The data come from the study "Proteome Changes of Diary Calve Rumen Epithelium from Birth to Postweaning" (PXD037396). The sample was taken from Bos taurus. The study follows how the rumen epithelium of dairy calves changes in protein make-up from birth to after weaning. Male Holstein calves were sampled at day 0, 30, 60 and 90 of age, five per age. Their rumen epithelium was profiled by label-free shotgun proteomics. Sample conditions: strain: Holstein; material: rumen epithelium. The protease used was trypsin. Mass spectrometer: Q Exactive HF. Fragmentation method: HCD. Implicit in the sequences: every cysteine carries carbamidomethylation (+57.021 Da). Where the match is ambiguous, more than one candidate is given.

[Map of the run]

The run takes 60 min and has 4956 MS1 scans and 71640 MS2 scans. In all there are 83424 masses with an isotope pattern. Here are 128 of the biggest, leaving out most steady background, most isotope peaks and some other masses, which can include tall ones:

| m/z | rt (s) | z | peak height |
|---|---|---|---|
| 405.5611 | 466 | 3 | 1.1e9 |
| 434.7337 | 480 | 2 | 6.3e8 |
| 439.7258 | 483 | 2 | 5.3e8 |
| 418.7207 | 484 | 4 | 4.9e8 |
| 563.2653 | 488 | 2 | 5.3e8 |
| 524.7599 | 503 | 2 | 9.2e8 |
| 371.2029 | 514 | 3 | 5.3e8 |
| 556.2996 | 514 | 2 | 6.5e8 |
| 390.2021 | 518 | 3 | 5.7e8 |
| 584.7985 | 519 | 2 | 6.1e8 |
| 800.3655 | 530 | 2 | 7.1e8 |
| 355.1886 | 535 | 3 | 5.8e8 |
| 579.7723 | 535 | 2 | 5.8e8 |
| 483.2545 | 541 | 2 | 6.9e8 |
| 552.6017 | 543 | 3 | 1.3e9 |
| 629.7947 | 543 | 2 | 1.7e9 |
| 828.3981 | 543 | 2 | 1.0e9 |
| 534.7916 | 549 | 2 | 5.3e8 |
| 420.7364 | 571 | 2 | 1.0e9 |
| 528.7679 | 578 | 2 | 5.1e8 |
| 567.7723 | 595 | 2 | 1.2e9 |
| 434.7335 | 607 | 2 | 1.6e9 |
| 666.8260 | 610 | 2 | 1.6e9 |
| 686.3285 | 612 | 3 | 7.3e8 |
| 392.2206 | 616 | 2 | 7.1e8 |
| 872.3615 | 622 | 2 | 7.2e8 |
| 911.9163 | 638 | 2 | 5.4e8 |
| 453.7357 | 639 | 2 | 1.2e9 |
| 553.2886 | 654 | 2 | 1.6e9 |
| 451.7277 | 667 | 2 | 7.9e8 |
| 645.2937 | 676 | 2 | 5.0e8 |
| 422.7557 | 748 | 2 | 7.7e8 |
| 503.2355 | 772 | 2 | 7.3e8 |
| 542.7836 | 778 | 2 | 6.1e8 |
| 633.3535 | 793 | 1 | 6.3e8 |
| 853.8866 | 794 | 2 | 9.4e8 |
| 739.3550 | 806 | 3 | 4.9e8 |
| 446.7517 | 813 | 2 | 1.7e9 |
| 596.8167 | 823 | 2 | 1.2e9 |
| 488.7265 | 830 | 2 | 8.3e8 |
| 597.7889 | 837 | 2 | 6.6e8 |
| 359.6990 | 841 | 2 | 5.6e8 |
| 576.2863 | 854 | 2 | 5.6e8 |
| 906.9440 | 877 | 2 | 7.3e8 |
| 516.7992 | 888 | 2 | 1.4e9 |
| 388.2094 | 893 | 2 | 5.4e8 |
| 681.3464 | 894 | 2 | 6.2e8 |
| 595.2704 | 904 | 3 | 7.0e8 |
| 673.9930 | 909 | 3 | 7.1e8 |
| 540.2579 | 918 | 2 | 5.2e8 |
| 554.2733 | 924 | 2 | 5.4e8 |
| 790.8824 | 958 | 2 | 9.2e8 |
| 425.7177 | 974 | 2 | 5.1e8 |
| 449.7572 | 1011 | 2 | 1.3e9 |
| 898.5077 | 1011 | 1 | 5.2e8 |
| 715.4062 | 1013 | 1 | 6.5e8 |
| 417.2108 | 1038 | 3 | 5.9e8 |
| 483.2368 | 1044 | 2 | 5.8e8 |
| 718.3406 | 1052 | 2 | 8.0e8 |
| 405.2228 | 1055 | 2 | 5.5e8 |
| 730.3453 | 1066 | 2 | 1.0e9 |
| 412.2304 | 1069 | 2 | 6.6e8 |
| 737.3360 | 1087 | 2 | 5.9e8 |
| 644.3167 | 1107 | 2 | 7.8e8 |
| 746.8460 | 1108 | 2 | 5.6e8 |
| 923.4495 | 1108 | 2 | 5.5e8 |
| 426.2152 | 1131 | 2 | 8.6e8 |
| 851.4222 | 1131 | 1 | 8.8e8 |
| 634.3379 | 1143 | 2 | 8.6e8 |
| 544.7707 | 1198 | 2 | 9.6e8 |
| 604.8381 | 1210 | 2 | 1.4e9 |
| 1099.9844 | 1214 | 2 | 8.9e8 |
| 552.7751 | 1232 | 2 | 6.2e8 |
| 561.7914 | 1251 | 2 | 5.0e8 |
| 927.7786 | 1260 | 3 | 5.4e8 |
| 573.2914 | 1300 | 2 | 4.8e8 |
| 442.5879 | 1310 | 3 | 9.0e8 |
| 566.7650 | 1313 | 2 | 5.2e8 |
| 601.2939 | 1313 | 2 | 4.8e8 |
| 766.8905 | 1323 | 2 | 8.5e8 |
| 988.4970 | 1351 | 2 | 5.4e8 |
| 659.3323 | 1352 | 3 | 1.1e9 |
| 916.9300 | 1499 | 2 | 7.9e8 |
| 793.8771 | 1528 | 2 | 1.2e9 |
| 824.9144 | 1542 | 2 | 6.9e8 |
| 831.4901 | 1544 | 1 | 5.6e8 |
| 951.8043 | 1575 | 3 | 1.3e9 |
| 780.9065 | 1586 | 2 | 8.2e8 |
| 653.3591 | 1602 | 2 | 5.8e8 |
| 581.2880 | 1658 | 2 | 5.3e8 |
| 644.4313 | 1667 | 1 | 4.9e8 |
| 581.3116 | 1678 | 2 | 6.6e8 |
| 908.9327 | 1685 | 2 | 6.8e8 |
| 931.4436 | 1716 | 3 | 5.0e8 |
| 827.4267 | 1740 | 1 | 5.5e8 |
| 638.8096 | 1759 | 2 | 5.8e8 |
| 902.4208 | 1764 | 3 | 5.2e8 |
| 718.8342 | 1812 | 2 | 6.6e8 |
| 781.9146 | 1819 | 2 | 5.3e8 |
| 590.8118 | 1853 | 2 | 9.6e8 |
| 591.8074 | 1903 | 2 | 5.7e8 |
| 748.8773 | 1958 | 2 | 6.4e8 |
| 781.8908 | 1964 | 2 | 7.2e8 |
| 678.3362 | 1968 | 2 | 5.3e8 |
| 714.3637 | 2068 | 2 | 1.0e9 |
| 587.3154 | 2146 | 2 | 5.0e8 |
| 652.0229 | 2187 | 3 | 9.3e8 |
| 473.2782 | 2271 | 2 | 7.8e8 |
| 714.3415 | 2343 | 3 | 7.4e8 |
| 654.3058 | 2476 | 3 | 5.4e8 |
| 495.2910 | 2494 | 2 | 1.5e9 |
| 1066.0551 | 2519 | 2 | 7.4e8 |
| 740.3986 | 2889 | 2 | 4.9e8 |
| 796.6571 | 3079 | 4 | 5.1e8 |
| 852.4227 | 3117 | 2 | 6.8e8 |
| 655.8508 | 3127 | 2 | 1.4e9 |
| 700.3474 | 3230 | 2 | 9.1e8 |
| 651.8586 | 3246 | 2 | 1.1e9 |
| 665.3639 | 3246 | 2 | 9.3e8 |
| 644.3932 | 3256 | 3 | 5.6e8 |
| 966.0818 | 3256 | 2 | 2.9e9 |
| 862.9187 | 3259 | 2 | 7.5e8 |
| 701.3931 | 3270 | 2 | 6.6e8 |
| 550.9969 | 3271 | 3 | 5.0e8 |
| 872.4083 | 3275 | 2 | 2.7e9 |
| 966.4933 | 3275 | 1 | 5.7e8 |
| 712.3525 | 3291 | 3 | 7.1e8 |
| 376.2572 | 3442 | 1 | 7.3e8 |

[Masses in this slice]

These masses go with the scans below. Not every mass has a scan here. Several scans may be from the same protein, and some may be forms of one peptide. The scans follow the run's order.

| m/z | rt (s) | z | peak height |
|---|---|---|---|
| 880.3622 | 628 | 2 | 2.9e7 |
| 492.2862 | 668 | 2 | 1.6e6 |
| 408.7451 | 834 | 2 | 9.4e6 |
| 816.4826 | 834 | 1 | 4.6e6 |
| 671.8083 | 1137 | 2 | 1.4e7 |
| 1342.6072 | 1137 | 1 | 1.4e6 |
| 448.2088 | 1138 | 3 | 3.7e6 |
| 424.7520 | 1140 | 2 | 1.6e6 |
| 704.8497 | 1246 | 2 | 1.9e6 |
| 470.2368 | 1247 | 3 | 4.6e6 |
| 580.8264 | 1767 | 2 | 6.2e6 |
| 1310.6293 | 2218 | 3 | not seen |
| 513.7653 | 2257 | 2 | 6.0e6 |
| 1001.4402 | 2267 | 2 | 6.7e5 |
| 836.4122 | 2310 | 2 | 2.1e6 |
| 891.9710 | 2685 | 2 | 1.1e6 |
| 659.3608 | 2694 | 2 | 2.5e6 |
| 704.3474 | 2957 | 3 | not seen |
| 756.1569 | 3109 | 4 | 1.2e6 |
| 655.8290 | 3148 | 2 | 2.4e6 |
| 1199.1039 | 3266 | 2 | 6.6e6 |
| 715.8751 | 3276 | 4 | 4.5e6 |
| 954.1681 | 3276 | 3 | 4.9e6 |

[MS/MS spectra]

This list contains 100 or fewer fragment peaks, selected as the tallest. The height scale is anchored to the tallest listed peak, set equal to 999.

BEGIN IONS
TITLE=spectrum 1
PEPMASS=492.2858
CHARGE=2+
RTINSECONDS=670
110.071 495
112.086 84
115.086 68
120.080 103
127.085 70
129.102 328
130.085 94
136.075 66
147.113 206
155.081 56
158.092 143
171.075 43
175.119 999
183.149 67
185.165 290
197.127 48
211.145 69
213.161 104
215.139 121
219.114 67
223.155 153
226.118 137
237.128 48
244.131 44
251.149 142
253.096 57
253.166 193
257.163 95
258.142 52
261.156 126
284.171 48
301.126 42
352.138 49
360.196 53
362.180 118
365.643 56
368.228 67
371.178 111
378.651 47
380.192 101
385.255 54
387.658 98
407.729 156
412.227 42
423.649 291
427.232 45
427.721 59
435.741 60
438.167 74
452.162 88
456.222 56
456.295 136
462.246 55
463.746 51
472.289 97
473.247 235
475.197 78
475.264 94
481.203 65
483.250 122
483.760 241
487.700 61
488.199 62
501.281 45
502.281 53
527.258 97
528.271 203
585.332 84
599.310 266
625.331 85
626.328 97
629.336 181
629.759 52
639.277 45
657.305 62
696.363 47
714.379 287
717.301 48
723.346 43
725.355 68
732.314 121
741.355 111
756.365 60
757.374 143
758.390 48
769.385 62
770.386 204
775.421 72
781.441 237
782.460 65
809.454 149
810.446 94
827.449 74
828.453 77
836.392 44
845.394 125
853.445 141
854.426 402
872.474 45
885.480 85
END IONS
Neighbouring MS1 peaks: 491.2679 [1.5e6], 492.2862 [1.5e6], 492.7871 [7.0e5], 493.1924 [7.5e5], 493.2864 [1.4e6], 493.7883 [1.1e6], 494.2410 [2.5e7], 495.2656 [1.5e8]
Top candidate: LREEAPLR
Confidence in the match: 99%
Source protein: LEM domain-containing protein 2 (LEMD2, E1B828)
Peaks accounted for:
ion	m/z
y1	175.119
y3	385.255
y4	456.295
y5	585.332
y6	714.379
y7++	435.741
b4	528.271
b5	599.310
b6	696.363
b7	809.454
y1-NH3	158.092
y3-NH3	368.228
y5-H2O++	284.171
y7-NH3	853.445
y7-NH3++	427.232
b2-NH3	253.166
imm R-NH3	112.086

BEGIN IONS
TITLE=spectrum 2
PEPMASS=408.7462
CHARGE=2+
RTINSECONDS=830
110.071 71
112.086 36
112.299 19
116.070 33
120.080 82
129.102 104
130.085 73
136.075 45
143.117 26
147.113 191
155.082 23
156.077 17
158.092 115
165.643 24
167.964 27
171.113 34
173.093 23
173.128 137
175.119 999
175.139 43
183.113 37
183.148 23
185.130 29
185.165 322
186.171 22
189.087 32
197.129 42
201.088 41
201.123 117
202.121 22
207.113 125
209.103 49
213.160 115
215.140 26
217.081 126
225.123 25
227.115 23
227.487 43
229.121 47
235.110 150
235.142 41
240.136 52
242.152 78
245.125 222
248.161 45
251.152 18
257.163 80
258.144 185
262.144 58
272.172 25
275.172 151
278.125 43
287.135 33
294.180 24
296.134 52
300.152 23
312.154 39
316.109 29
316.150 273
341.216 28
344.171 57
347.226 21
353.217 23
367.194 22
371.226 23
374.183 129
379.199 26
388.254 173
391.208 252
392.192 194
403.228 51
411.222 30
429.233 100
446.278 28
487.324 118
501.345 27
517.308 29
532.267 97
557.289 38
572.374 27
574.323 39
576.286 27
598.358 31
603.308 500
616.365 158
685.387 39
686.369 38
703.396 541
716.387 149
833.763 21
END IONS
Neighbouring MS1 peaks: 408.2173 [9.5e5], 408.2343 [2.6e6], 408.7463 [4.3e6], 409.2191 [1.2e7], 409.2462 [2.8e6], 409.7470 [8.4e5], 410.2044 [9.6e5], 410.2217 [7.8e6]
Top candidate: ISEVLQK
Confidence in the match: 90%
Peaks accounted for:
ion	m/z
y1	147.113
y2	275.172
y3	388.254
y4	487.324
y5	616.365
y6	703.396
b2	201.123
b4	429.233
y1-H2O	129.102
y1-NH3	130.085
y2-NH3	258.144
y3-NH3	371.226
y5-H2O	598.358
y6-H2O	685.387
y6-NH3	686.369
b2-H2O	183.113
b3-H2O	312.154
b4-H2O	411.222
a2	173.128
int(SEV)	316.150
int(VLQ)	341.216

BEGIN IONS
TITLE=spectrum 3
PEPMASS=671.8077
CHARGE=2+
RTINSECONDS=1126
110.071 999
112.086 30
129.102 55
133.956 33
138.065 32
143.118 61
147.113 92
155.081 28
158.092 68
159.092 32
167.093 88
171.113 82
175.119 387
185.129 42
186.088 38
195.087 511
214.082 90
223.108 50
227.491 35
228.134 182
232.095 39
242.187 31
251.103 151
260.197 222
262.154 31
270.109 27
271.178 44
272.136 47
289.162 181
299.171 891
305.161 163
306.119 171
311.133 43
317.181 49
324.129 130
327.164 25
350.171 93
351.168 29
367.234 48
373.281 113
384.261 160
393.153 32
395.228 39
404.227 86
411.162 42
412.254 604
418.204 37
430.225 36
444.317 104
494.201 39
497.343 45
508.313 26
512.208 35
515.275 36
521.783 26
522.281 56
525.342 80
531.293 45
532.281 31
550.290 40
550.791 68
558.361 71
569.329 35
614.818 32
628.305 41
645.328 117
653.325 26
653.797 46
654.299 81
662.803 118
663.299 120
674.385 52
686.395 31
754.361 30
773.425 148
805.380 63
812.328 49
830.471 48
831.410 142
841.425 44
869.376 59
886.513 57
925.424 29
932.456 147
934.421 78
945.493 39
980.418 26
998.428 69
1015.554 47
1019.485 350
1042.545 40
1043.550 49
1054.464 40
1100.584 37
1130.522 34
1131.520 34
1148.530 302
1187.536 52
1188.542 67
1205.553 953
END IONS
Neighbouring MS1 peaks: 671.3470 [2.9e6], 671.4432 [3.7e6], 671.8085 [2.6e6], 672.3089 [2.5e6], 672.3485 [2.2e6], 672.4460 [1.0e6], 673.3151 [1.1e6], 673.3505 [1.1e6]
Top candidate: HGESTWNLENR
Confidence in the match: 99%
Source protein: Phosphoglycerate mutase 1 (PGAM1, Q3SZ62)
Peaks accounted for:
ion	m/z
y1	175.119
y2	289.162
y3	418.204
y4	531.293
y5	645.328
y6	831.410
y7	932.456
y8	1019.485
y9	1148.530
y10	1205.553
b2	195.087
b3	324.129
b4	411.162
b5	512.208
b7	812.328
b8	925.424
b9	1054.464
y1-NH3	158.092
y2-NH3	272.136
y5-NH3	628.305
y9-H2O	1130.522
y10-H2O	1187.536
b3-H2O	306.119
b4-H2O	393.153
b5-H2O	494.201
a2	167.093
precursor-H2O++	662.803
precursor-NH3++	663.299
int(NL)	228.134
imm H	110.071
imm R-NH3	112.086
imm W	159.092
y9-H2O 13C	1131.520
y10-H2O 13C	1188.542

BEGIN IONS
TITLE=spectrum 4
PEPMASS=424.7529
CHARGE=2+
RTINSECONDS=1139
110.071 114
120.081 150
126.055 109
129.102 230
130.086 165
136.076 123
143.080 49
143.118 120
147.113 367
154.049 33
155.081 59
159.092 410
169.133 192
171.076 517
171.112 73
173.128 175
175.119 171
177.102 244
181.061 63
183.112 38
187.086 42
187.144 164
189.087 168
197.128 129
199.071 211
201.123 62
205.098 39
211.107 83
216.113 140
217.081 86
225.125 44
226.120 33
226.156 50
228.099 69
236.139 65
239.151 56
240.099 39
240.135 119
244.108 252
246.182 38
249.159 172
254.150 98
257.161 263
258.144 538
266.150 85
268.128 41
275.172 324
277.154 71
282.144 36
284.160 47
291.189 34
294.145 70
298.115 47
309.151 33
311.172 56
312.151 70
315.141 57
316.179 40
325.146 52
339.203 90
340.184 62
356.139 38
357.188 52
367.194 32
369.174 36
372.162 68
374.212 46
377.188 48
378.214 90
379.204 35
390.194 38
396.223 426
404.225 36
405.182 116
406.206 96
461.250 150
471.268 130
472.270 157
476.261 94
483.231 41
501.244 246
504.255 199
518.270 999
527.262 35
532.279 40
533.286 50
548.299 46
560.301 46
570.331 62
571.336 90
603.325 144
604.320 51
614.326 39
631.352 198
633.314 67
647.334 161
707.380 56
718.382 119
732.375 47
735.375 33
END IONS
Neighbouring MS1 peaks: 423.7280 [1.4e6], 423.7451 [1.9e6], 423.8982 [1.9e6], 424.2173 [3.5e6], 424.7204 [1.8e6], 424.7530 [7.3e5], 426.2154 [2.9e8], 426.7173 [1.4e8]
Top candidate: KEM[Oxidation]ILAK
Confidence in the match: 35%
Source protein: Relaxin receptor 1 (RXFP1, A0A3Q1LSB5), if the peptide is right
Peaks accounted for:
ion	m/z
y1	147.113
b2	258.144
b3	405.182
b4	518.270
b5	631.352
b5++	316.179
y1-H2O	129.102
y1-NH3	130.086
y2-NH3	201.123
b2-H2O	240.135
b4-NH3	501.244
b5-NH3	614.326
a3	377.188
int(M[Oxidation]IL)	374.212

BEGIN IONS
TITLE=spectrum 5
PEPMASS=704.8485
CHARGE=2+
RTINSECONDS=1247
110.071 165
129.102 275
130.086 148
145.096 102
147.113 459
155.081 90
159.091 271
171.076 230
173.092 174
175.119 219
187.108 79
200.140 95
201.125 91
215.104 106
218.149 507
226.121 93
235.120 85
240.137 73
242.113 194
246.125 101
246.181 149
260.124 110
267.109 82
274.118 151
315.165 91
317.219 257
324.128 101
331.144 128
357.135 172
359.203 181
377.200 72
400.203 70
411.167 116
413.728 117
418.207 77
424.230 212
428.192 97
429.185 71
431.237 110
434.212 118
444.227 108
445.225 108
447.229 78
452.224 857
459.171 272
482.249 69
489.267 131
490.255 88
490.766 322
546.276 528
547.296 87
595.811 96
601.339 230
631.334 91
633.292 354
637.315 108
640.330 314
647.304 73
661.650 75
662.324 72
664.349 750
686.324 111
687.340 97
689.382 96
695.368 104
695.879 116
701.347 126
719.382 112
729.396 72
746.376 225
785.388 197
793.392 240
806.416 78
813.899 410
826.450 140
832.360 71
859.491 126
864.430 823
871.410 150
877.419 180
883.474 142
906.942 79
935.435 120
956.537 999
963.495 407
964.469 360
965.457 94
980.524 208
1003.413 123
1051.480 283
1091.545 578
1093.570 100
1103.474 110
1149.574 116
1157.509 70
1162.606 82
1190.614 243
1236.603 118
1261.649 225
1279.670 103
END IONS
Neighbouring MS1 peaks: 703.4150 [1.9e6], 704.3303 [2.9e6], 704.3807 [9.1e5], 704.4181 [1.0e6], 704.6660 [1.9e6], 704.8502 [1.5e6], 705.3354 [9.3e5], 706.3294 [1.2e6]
Top candidate: TASWVAEPHAPSR
Confidence in the match: 99%
Source protein: Endothelial protein C receptor (PROCR, Q28105)
Peaks accounted for:
ion	m/z
y1	175.119
y3	359.203
y6	664.349
y7	793.392
y8	864.430
y9	963.495
y9++	482.249
y10	1149.574
y11	1236.603
b2	173.092
b3	260.124
b2-H2O	155.081
b3-H2O	242.113
b4-H2O	428.192
a2	145.096
imm H	110.071
imm W	159.091

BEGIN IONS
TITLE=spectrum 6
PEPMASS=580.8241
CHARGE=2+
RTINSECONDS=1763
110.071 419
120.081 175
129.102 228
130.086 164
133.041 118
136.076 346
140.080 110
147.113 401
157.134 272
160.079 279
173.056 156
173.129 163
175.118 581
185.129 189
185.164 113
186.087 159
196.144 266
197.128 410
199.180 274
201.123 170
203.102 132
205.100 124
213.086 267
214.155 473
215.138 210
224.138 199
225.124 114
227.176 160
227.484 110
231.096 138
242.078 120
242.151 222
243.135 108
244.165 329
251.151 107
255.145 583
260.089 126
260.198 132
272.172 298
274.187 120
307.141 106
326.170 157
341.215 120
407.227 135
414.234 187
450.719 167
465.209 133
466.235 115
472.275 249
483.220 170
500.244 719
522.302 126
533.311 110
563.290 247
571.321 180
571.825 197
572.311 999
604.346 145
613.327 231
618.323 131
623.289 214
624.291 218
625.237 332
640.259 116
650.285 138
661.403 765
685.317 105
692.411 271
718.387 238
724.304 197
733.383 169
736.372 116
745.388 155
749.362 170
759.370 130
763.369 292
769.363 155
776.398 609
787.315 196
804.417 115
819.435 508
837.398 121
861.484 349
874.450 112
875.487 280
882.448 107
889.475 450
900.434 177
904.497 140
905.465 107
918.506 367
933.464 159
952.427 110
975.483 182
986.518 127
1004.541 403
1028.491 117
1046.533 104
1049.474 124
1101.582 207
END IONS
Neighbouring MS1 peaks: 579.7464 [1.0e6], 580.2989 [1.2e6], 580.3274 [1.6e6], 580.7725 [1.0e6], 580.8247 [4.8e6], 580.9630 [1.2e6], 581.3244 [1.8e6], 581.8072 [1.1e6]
Top candidate: REVDLYLPR
Confidence in the match: 99%
Source protein: Serpin domain-containing protein (LOC786410, F1MMS7)
Peaks accounted for:
ion	m/z
y1	175.118
y2	272.172
y5	661.403
y7	875.487
y8	1004.541
b4	500.244
b5	613.327
b6	776.398
b7	889.475
b8	986.518
y2-NH3	255.145
b4-NH3	483.220
b6-NH3	759.370
a7	861.484
precursor-H2O++	571.825
precursor-NH3++	572.311
imm Y	136.076
Likely interfering peptide: KAHEILPDLVCCSAK (3+), giving y1 147.113, y4 465.209, y5 625.237, b6 692.411, y7 837.398, y9 1049.474

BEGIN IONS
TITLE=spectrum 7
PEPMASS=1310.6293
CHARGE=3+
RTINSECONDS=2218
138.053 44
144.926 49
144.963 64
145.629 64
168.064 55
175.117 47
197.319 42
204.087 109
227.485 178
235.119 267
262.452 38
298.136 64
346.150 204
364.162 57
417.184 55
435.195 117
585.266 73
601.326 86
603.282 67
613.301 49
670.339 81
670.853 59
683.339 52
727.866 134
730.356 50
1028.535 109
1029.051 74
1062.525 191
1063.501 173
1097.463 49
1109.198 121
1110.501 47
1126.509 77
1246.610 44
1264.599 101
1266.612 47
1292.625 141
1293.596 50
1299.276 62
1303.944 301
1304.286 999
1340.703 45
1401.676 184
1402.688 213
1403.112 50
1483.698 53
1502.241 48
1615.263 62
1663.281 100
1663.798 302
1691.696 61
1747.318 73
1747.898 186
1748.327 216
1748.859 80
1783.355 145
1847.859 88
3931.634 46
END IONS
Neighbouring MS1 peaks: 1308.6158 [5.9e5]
Top candidate: HPEAPAPPEAEPPGALQDGAQGLQDDRPQVEEPESLR picked at isotope +2
Confidence in the match: 85%
Source protein: Pyridoxal-dependent decarboxylase domain-containing protein 1 (PDXDC1, A7MBC2)
Peaks accounted for:
ion	m/z
y1	175.117
y5	601.326
y6	730.356
y11++	670.339
y12++	727.866
y19++	1062.525
y26++	1401.676
y31++	1663.281
y33++	1747.318
b2	235.119
b3	364.162
b4	435.195
b6	603.282
b11	1126.509
b3-H2O	346.150
b4-H2O	417.184
b6-H2O	585.266
precursor-H2O+++	1303.944
precursor-NH3+++	1304.286
int(PEA)	298.136

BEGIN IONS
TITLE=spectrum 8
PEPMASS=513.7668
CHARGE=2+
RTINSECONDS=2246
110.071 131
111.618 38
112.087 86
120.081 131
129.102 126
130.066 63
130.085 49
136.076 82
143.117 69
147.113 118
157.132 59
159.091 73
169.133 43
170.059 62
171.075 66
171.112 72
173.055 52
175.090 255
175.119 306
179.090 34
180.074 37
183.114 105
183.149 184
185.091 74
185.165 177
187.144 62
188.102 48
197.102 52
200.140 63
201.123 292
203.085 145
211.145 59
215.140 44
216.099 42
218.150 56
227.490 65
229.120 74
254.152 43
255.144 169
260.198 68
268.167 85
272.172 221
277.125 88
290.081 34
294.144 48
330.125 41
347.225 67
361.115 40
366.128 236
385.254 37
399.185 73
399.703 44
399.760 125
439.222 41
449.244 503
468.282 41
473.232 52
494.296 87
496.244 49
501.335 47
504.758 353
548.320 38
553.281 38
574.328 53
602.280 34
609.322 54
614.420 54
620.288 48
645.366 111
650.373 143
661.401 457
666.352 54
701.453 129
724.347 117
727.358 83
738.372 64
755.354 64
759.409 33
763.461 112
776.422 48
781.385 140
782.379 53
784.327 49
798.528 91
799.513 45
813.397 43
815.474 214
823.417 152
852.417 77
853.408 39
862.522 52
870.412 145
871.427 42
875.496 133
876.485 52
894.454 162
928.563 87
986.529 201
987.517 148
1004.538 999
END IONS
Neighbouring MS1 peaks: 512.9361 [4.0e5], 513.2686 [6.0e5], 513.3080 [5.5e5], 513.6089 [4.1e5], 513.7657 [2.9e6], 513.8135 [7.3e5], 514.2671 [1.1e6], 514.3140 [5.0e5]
Compared with scan 6, the neutral mass is about 134.11 Da lighter. The peaks in common include that scan's y1, y2, y5 and y7. Moved by the same mass: that scan's b4 to 366.128 (b3 here), b7 to 755.354 (b6 here), b8 to 852.417 (b7 here).
Top candidate: EVDLYLPR and a sodium ion in place of a proton (+21.982 Da), position not fixed by the fragments
Confidence in the match: 90%
Source protein: Serpin domain-containing protein (LOC786410, F1MMS7)
Peaks accounted for:
ion	m/z
y1	175.119
y2	272.172
y3	385.254
y4	548.320
y5	661.401
y6	776.422
y7	875.496
b3	366.128
b6	755.354
b7	852.417
y2-NH3	255.144
y6-NH3	759.409
a6	727.358
precursor-H2O++	504.758
imm R-NH3	112.087
imm Y	136.076

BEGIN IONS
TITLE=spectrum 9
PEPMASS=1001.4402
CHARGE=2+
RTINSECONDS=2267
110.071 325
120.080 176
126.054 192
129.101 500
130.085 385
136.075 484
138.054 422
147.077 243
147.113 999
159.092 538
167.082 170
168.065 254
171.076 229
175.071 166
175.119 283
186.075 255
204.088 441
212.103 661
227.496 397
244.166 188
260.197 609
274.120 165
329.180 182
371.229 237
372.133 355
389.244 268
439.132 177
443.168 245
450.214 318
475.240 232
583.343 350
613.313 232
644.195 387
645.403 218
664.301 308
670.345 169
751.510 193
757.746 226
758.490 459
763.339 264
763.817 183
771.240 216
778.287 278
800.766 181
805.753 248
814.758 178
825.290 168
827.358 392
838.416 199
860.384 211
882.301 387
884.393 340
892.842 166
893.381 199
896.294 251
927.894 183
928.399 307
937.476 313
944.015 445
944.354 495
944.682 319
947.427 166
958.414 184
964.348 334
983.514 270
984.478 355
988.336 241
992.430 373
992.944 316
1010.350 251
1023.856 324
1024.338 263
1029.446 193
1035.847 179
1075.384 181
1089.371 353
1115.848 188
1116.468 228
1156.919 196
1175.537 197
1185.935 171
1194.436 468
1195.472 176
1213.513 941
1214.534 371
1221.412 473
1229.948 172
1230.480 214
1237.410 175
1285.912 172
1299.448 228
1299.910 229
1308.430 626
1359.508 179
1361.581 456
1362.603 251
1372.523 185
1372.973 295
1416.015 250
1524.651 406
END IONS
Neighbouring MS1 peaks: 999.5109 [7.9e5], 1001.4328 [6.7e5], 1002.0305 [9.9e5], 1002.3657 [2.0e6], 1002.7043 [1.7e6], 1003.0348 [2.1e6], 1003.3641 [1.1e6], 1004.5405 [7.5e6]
Top candidate: FSGWYDADLSPAGHEEAK and a sodium ion in place of a proton (+21.982 Da), position not fixed by the fragments
Confidence in the match: 90%
Source protein: Phosphoglycerate mutase 1 (PGAM1, Q3SZ62)
Peaks accounted for:
ion	m/z
y1	147.113
y8	838.416
y11	1175.537
y13	1361.581
y14	1524.651
y16++	884.393
y17++	927.894
b8	964.348
b14++	763.817
y1-H2O	129.101
y1-NH3	130.085
y3-H2O	329.180
b3-H2O	274.120
precursor-H2O++	992.430
imm H	110.071
imm F	120.080
imm Y	136.075
imm W	159.092
y17++ 13C	928.399

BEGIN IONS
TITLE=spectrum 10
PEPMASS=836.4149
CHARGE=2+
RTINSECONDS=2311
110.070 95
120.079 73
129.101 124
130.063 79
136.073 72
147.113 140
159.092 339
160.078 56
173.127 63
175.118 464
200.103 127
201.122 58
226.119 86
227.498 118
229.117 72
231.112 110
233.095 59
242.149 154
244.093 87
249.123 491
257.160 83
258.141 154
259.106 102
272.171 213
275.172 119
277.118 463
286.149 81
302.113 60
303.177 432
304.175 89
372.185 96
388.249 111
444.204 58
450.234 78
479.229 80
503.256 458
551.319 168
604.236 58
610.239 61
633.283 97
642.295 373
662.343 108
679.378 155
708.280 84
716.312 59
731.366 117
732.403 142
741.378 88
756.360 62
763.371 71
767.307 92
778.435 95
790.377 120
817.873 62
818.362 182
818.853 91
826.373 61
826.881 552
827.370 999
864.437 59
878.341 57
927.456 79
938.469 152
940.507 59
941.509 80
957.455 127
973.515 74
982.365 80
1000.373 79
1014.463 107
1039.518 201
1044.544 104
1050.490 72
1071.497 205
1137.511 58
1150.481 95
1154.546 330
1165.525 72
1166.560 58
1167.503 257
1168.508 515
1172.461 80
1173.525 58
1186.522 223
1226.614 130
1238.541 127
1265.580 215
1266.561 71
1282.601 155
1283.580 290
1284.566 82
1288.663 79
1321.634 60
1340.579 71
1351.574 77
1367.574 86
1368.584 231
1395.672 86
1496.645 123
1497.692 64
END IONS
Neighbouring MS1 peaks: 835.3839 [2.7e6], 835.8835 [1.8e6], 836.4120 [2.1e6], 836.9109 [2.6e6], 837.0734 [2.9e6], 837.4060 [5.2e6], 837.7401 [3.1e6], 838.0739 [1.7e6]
Top candidate: EFLQDTCVQYIQK
Confidence in the match: 90%
Source protein: Endothelial protein C receptor (PROCR, Q28105)
Peaks accounted for:
ion	m/z
y1	147.113
y2	275.172
y3	388.249
y4	551.319
y5	679.378
y6	778.435
y7	938.469
y8	1039.518
y9	1154.546
y10	1282.601
y11	1395.672
b2	277.118
b5	633.283
b10	1284.566
y1-H2O	129.101
y2-H2O	257.160
y2-NH3	258.141
y5-NH3	662.343
y9-NH3	1137.511
y10-NH3	1265.580
y12-NH3++	763.371
b2-H2O	259.106
b3-H2O	372.185
b6-H2O	716.312
b10-H2O	1266.561
a2	249.123
imm F	120.079
imm Y	136.073
Likely interfering peptide: KIDAAQNWLADPNGGPEGEEQIR (3+), giving y1 175.118, y6 731.366, y8 957.455, y10 1071.497, b11 1226.614

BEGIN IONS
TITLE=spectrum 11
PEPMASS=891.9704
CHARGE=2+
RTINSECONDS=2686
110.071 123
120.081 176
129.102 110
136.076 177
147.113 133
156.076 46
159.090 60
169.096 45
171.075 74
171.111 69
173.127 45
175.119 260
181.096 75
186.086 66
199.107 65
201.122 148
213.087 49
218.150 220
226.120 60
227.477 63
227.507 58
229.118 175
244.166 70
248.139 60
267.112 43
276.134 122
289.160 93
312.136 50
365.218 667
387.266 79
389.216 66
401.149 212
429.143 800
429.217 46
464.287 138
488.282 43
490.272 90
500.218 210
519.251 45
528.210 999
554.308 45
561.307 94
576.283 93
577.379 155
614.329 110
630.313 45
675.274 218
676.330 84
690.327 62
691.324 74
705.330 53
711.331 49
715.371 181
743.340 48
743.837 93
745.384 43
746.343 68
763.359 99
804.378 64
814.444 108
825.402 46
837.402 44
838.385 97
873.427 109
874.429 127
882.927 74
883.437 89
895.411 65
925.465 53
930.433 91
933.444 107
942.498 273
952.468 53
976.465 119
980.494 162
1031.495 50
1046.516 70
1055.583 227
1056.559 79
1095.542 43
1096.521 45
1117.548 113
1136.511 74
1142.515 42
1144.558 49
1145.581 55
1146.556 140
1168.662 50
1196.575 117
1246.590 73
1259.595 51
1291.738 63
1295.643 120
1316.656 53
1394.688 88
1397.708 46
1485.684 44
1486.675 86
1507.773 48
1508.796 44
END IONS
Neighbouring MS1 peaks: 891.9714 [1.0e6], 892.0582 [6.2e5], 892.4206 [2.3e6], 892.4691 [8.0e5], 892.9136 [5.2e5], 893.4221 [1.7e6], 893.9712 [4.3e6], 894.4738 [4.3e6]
Top candidate: GQSLDNLIQVTPEVNR
Confidence in the match: 90%
Source protein: Sciellin (SCEL, A0A3Q1LGF4)
Peaks accounted for:
ion	m/z
y1	175.119
y2	289.160
y5	614.329
y6	715.371
y7	814.444
y8	942.498
y9	1055.583
y10	1168.662
b2	186.086
y8-NH3	925.465
b7-NH3	711.331
b9-NH3	952.468

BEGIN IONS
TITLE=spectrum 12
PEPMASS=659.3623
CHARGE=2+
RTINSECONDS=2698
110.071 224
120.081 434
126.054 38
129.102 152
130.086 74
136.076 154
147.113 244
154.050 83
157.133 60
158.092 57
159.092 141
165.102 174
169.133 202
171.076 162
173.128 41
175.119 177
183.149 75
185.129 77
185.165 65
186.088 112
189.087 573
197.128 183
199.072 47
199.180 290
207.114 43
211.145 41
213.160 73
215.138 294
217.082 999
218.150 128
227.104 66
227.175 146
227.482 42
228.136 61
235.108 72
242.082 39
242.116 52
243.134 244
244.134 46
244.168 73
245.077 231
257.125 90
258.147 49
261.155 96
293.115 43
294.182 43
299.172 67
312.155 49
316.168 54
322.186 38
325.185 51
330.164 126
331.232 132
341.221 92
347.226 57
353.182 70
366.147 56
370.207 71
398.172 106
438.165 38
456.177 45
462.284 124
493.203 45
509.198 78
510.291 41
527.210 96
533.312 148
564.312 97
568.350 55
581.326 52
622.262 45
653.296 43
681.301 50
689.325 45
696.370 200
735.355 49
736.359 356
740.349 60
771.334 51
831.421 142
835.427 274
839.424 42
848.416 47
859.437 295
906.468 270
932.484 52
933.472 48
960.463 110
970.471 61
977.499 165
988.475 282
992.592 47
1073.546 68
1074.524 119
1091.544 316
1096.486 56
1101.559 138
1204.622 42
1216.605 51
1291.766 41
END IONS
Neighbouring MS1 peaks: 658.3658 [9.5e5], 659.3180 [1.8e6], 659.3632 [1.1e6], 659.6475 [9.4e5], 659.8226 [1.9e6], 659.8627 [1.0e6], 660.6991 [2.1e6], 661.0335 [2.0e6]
Top candidate: ILNAAVGDEIFR
Confidence in the match: 99%
Source protein: Cytidine monophosphate-N-acetylneuraminic acid hydroxylase (CMAH, A0AAA9S174)
Peaks accounted for:
ion	m/z
y1	175.119
y2	322.186
y4	564.312
y6	736.359
y7	835.427
y8	906.468
y9	977.499
y10	1091.544
y11	1204.622
b2	227.175
b3	341.221
y1-NH3	158.092
y9-NH3	960.463
y10-H2O	1073.546
y10-NH3	1074.524
a2	199.180
int(NAA)	257.125
int(LNA)	299.172
int(LNAA)	370.207
imm F	120.081
Likely interfering peptide: SEIEYYAMLAK (2+), giving y1 147.113, b2 217.082, y2 218.150, b3 330.164, y3 331.232, y5 533.312, y6 696.370, y7 859.437, y8 988.475, y9 1101.559

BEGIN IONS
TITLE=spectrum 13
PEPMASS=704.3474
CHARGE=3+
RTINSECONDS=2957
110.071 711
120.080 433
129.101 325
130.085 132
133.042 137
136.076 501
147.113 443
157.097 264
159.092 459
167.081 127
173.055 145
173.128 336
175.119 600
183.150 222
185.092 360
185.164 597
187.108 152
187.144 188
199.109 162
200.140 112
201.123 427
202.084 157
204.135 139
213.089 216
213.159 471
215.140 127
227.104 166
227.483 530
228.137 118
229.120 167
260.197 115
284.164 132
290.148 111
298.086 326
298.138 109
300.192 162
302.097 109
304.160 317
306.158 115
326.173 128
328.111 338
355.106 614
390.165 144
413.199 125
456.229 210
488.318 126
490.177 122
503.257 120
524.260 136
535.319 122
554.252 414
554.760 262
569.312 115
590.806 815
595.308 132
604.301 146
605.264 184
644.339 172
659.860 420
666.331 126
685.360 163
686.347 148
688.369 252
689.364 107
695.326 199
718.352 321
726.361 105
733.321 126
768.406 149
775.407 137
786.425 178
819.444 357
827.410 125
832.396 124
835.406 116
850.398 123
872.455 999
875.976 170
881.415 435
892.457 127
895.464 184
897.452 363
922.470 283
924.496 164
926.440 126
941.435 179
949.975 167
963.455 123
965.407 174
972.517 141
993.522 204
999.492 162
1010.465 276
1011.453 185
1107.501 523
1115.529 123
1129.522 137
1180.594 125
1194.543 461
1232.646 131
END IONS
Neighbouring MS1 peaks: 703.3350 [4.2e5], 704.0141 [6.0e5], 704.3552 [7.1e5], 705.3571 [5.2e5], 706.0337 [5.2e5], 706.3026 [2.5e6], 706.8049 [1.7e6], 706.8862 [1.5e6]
Top candidate: DPDIYHHLFWNHFQIK picked at isotope +1
Confidence in the match: 90%
Source protein: Cytidine monophosphate-N-acetylneuraminic acid hydroxylase (CMAH, A0AAA9S174)
Peaks accounted for:
ion	m/z
y1	147.113
y2	260.197
y4	535.319
y6	786.425
y7	972.517
y9	1232.646
y10++	685.360
b2	213.089
b3	328.111
y1-H2O	129.101
y1-NH3	130.085
a2	185.092
imm H	110.071
imm F	120.080
imm Y	136.076
imm W	159.092

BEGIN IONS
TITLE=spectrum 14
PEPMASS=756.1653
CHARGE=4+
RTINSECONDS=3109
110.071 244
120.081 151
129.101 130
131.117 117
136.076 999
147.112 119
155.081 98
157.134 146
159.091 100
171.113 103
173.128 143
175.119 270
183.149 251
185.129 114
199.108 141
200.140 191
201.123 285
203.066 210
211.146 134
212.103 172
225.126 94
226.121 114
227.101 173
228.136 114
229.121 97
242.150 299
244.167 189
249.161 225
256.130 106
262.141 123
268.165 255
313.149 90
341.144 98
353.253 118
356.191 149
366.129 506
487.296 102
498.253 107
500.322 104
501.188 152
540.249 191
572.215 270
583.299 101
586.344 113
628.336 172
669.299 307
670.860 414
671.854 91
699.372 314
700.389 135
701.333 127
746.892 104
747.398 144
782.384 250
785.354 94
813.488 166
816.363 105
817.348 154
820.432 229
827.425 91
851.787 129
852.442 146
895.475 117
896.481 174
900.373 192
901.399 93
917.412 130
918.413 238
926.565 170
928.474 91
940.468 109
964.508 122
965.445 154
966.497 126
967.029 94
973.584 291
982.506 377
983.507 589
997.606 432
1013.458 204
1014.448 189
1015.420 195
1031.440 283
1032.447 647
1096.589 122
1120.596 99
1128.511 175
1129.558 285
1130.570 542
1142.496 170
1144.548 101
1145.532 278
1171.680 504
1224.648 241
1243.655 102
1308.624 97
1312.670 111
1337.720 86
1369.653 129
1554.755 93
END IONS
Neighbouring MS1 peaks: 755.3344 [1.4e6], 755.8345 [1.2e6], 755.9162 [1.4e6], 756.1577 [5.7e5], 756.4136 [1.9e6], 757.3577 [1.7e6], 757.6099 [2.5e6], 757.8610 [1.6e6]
Top candidate: IQNIGEQGHISLLGHSLGAYISTLDKEK
Confidence in the match: 90%
Source protein: Pyridoxal-dependent decarboxylase domain-containing protein 1 (PDXDC1, A7MBC2)
Peaks accounted for:
ion	m/z
y1	147.112
y7	820.432
y9	1096.589
y11	1224.648
y12	1337.720
y24+++	851.787
b2	242.150
b3	356.191
y1-H2O	129.101
b2-NH3	225.126
b24-NH3++	1243.655
imm H	110.071
imm Y	136.076

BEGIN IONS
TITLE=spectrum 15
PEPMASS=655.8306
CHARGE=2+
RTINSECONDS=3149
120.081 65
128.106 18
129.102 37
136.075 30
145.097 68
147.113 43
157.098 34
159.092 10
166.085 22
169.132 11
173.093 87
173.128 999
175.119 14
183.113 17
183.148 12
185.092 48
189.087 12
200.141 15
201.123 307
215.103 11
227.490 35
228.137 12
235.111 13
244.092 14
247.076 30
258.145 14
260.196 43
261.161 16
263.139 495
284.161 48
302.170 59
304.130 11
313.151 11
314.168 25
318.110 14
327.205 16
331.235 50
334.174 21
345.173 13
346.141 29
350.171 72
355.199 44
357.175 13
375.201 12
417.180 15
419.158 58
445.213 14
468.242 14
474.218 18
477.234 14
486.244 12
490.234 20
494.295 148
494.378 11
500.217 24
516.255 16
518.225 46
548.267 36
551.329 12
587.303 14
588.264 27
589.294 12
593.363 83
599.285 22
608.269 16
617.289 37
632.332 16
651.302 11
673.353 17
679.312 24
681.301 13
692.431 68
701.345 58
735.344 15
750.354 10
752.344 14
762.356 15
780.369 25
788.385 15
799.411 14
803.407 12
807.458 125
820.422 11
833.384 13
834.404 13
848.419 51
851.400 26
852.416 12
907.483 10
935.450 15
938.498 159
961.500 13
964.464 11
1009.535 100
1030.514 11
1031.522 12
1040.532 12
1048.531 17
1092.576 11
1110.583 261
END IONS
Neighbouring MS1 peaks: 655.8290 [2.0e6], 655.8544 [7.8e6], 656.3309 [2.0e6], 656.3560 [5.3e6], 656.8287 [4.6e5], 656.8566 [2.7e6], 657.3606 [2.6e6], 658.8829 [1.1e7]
Top candidate: SEKENIFLSPF
Confidence in the match: 99%
Source protein: Serpin domain-containing protein (LOC786410, F1MMS7)
Peaks accounted for:
ion	m/z
y1	166.085
y2	263.139
y3	350.171
b3	345.173
b4	474.218
b5	588.264
b6	701.345
b7	848.419
b8	961.500
b9	1048.531
y7-NH3	820.422
b9-H2O	1030.514
b9-NH3++	516.255
a2	189.087
a6	673.353
imm F	120.081
b9-H2O 13C	1031.522

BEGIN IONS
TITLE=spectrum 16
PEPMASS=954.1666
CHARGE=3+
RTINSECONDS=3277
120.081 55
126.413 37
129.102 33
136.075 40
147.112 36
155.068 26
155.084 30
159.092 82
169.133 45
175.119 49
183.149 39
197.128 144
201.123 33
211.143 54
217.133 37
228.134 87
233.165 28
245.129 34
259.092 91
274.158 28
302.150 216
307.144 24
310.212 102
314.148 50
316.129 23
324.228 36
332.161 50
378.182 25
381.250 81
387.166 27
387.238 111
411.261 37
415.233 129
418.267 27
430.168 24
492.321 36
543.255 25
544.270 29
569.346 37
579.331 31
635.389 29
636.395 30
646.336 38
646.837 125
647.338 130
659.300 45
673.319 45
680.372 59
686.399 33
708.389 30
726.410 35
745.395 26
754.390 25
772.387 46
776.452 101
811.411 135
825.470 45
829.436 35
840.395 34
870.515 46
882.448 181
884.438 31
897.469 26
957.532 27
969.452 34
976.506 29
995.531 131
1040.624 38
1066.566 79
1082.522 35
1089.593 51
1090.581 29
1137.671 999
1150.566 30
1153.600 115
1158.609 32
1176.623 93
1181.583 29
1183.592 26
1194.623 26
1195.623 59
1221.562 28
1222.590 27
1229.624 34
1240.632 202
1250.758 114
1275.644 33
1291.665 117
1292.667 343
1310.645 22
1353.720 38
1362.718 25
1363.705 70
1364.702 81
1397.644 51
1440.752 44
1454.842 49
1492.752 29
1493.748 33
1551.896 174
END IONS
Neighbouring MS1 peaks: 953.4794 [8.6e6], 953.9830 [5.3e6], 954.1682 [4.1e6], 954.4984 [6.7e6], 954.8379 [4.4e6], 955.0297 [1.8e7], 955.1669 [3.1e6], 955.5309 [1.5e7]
Top candidate: KSEKENIFLSPFSISSALAMTYLGAR
Confidence in the match: 99%
Source protein: Serpin domain-containing protein (LOC786410, F1MMS7)
Peaks accounted for:
ion	m/z
y1	175.119
y6	680.372
y7	811.411
y8	882.448
y9	995.531
y10	1066.566
y11	1153.600
y12	1240.632
y13	1353.720
y14	1440.752
y22++	1194.623
b7	829.436
b8	976.506
b9	1089.593
b10	1176.623
b13++	754.390
b4-H2O++	228.134
b10-H2O	1158.609
b13-H2O++	745.395
int(SPF-H2O)	314.148
int(SPF)	332.161
imm F	120.081
imm Y	136.075
Likely interfering peptide: EEVPGFIPGLAILQVGNR (2+), giving b2 259.092, b6 659.300, b7 772.387, y8 870.515, y10 1040.624, y11 1137.671, y12 1250.758, y14 1454.842, y15 1551.896

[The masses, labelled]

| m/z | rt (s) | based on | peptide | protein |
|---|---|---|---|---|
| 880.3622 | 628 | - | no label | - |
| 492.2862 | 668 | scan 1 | LREEAPLR | LEMD2 |
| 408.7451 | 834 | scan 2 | ISEVLQK | - |
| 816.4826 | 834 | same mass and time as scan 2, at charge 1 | ISEVLQK | - |
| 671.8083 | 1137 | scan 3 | HGESTWNLENR | PGAM1 |
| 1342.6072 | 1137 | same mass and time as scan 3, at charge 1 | HGESTWNLENR | PGAM1 |
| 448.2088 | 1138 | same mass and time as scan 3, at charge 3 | HGESTWNLENR | PGAM1 |
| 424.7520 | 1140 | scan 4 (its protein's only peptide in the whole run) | KEM[Oxidation]ILAK (only a guess) | RXFP1, if the peptide is right (rests on one peptide) |
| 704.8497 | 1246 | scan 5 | TASWVAEPHAPSR | PROCR |
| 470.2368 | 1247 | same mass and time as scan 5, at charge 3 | TASWVAEPHAPSR | PROCR |
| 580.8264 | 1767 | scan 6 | REVDLYLPR | Serpin domain-containing protein (F1MMS7) |
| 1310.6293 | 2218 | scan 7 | HPEAPAPPEAEPPGALQDGAQGLQDDRPQVEEPESLR picked at isotope +2 | PDXDC1 |
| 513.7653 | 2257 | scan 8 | EVDLYLPR plus a sodium ion in place of a proton (+21.982 Da), site not determined | Serpin domain-containing protein (F1MMS7) |
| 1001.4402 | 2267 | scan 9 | FSGWYDADLSPAGHEEAK, carrying a sodium ion in place of a proton (+21.982 Da) at an undetermined site | PGAM1 |
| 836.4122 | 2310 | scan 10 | EFLQDTCVQYIQK | PROCR |
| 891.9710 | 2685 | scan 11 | GQSLDNLIQVTPEVNR | SCEL |
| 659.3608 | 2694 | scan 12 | ILNAAVGDEIFR | CMAH |
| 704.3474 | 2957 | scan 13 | DPDIYHHLFWNHFQIK picked at isotope +1 | CMAH |
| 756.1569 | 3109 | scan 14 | IQNIGEQGHISLLGHSLGAYISTLDKEK | PDXDC1 |
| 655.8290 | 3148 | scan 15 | SEKENIFLSPF | Serpin domain-containing protein (F1MMS7) |
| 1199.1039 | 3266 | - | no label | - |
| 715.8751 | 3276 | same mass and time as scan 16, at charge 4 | KSEKENIFLSPFSISSALAMTYLGAR | Serpin domain-containing protein (F1MMS7) |
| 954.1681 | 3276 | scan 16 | KSEKENIFLSPFSISSALAMTYLGAR | Serpin domain-containing protein (F1MMS7) |

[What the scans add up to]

- Scans 3 and 9: 2 peptides of Phosphoglycerate mutase 1 (PGAM1, Q3SZ62). These scans cover residues 11-39 of its 254 residues.
- Scans 5 and 10: 2 peptides of Endothelial protein C receptor (PROCR, Q28105). These scans cover residues 149-161 and 182-194 of its 241 residues.
- Scans 6, 8, 15 and 16: 4 peptides of Serpin domain-containing protein (LOC786410, F1MMS7). These scans cover residues 54-79 and 311-319 of its 423 residues.
- Scans 7 and 14: 2 peptides of Pyridoxal-dependent decarboxylase domain-containing protein 1 (PDXDC1, A7MBC2). These scans cover residues 83-110 and 751-787 of its 787 residues.
- Scans 12 and 13: 2 peptides of Cytidine monophosphate-N-acetylneuraminic acid hydroxylase (CMAH, A0AAA9S174). These scans cover residues 452-463 and 556-571 of its 587 residues.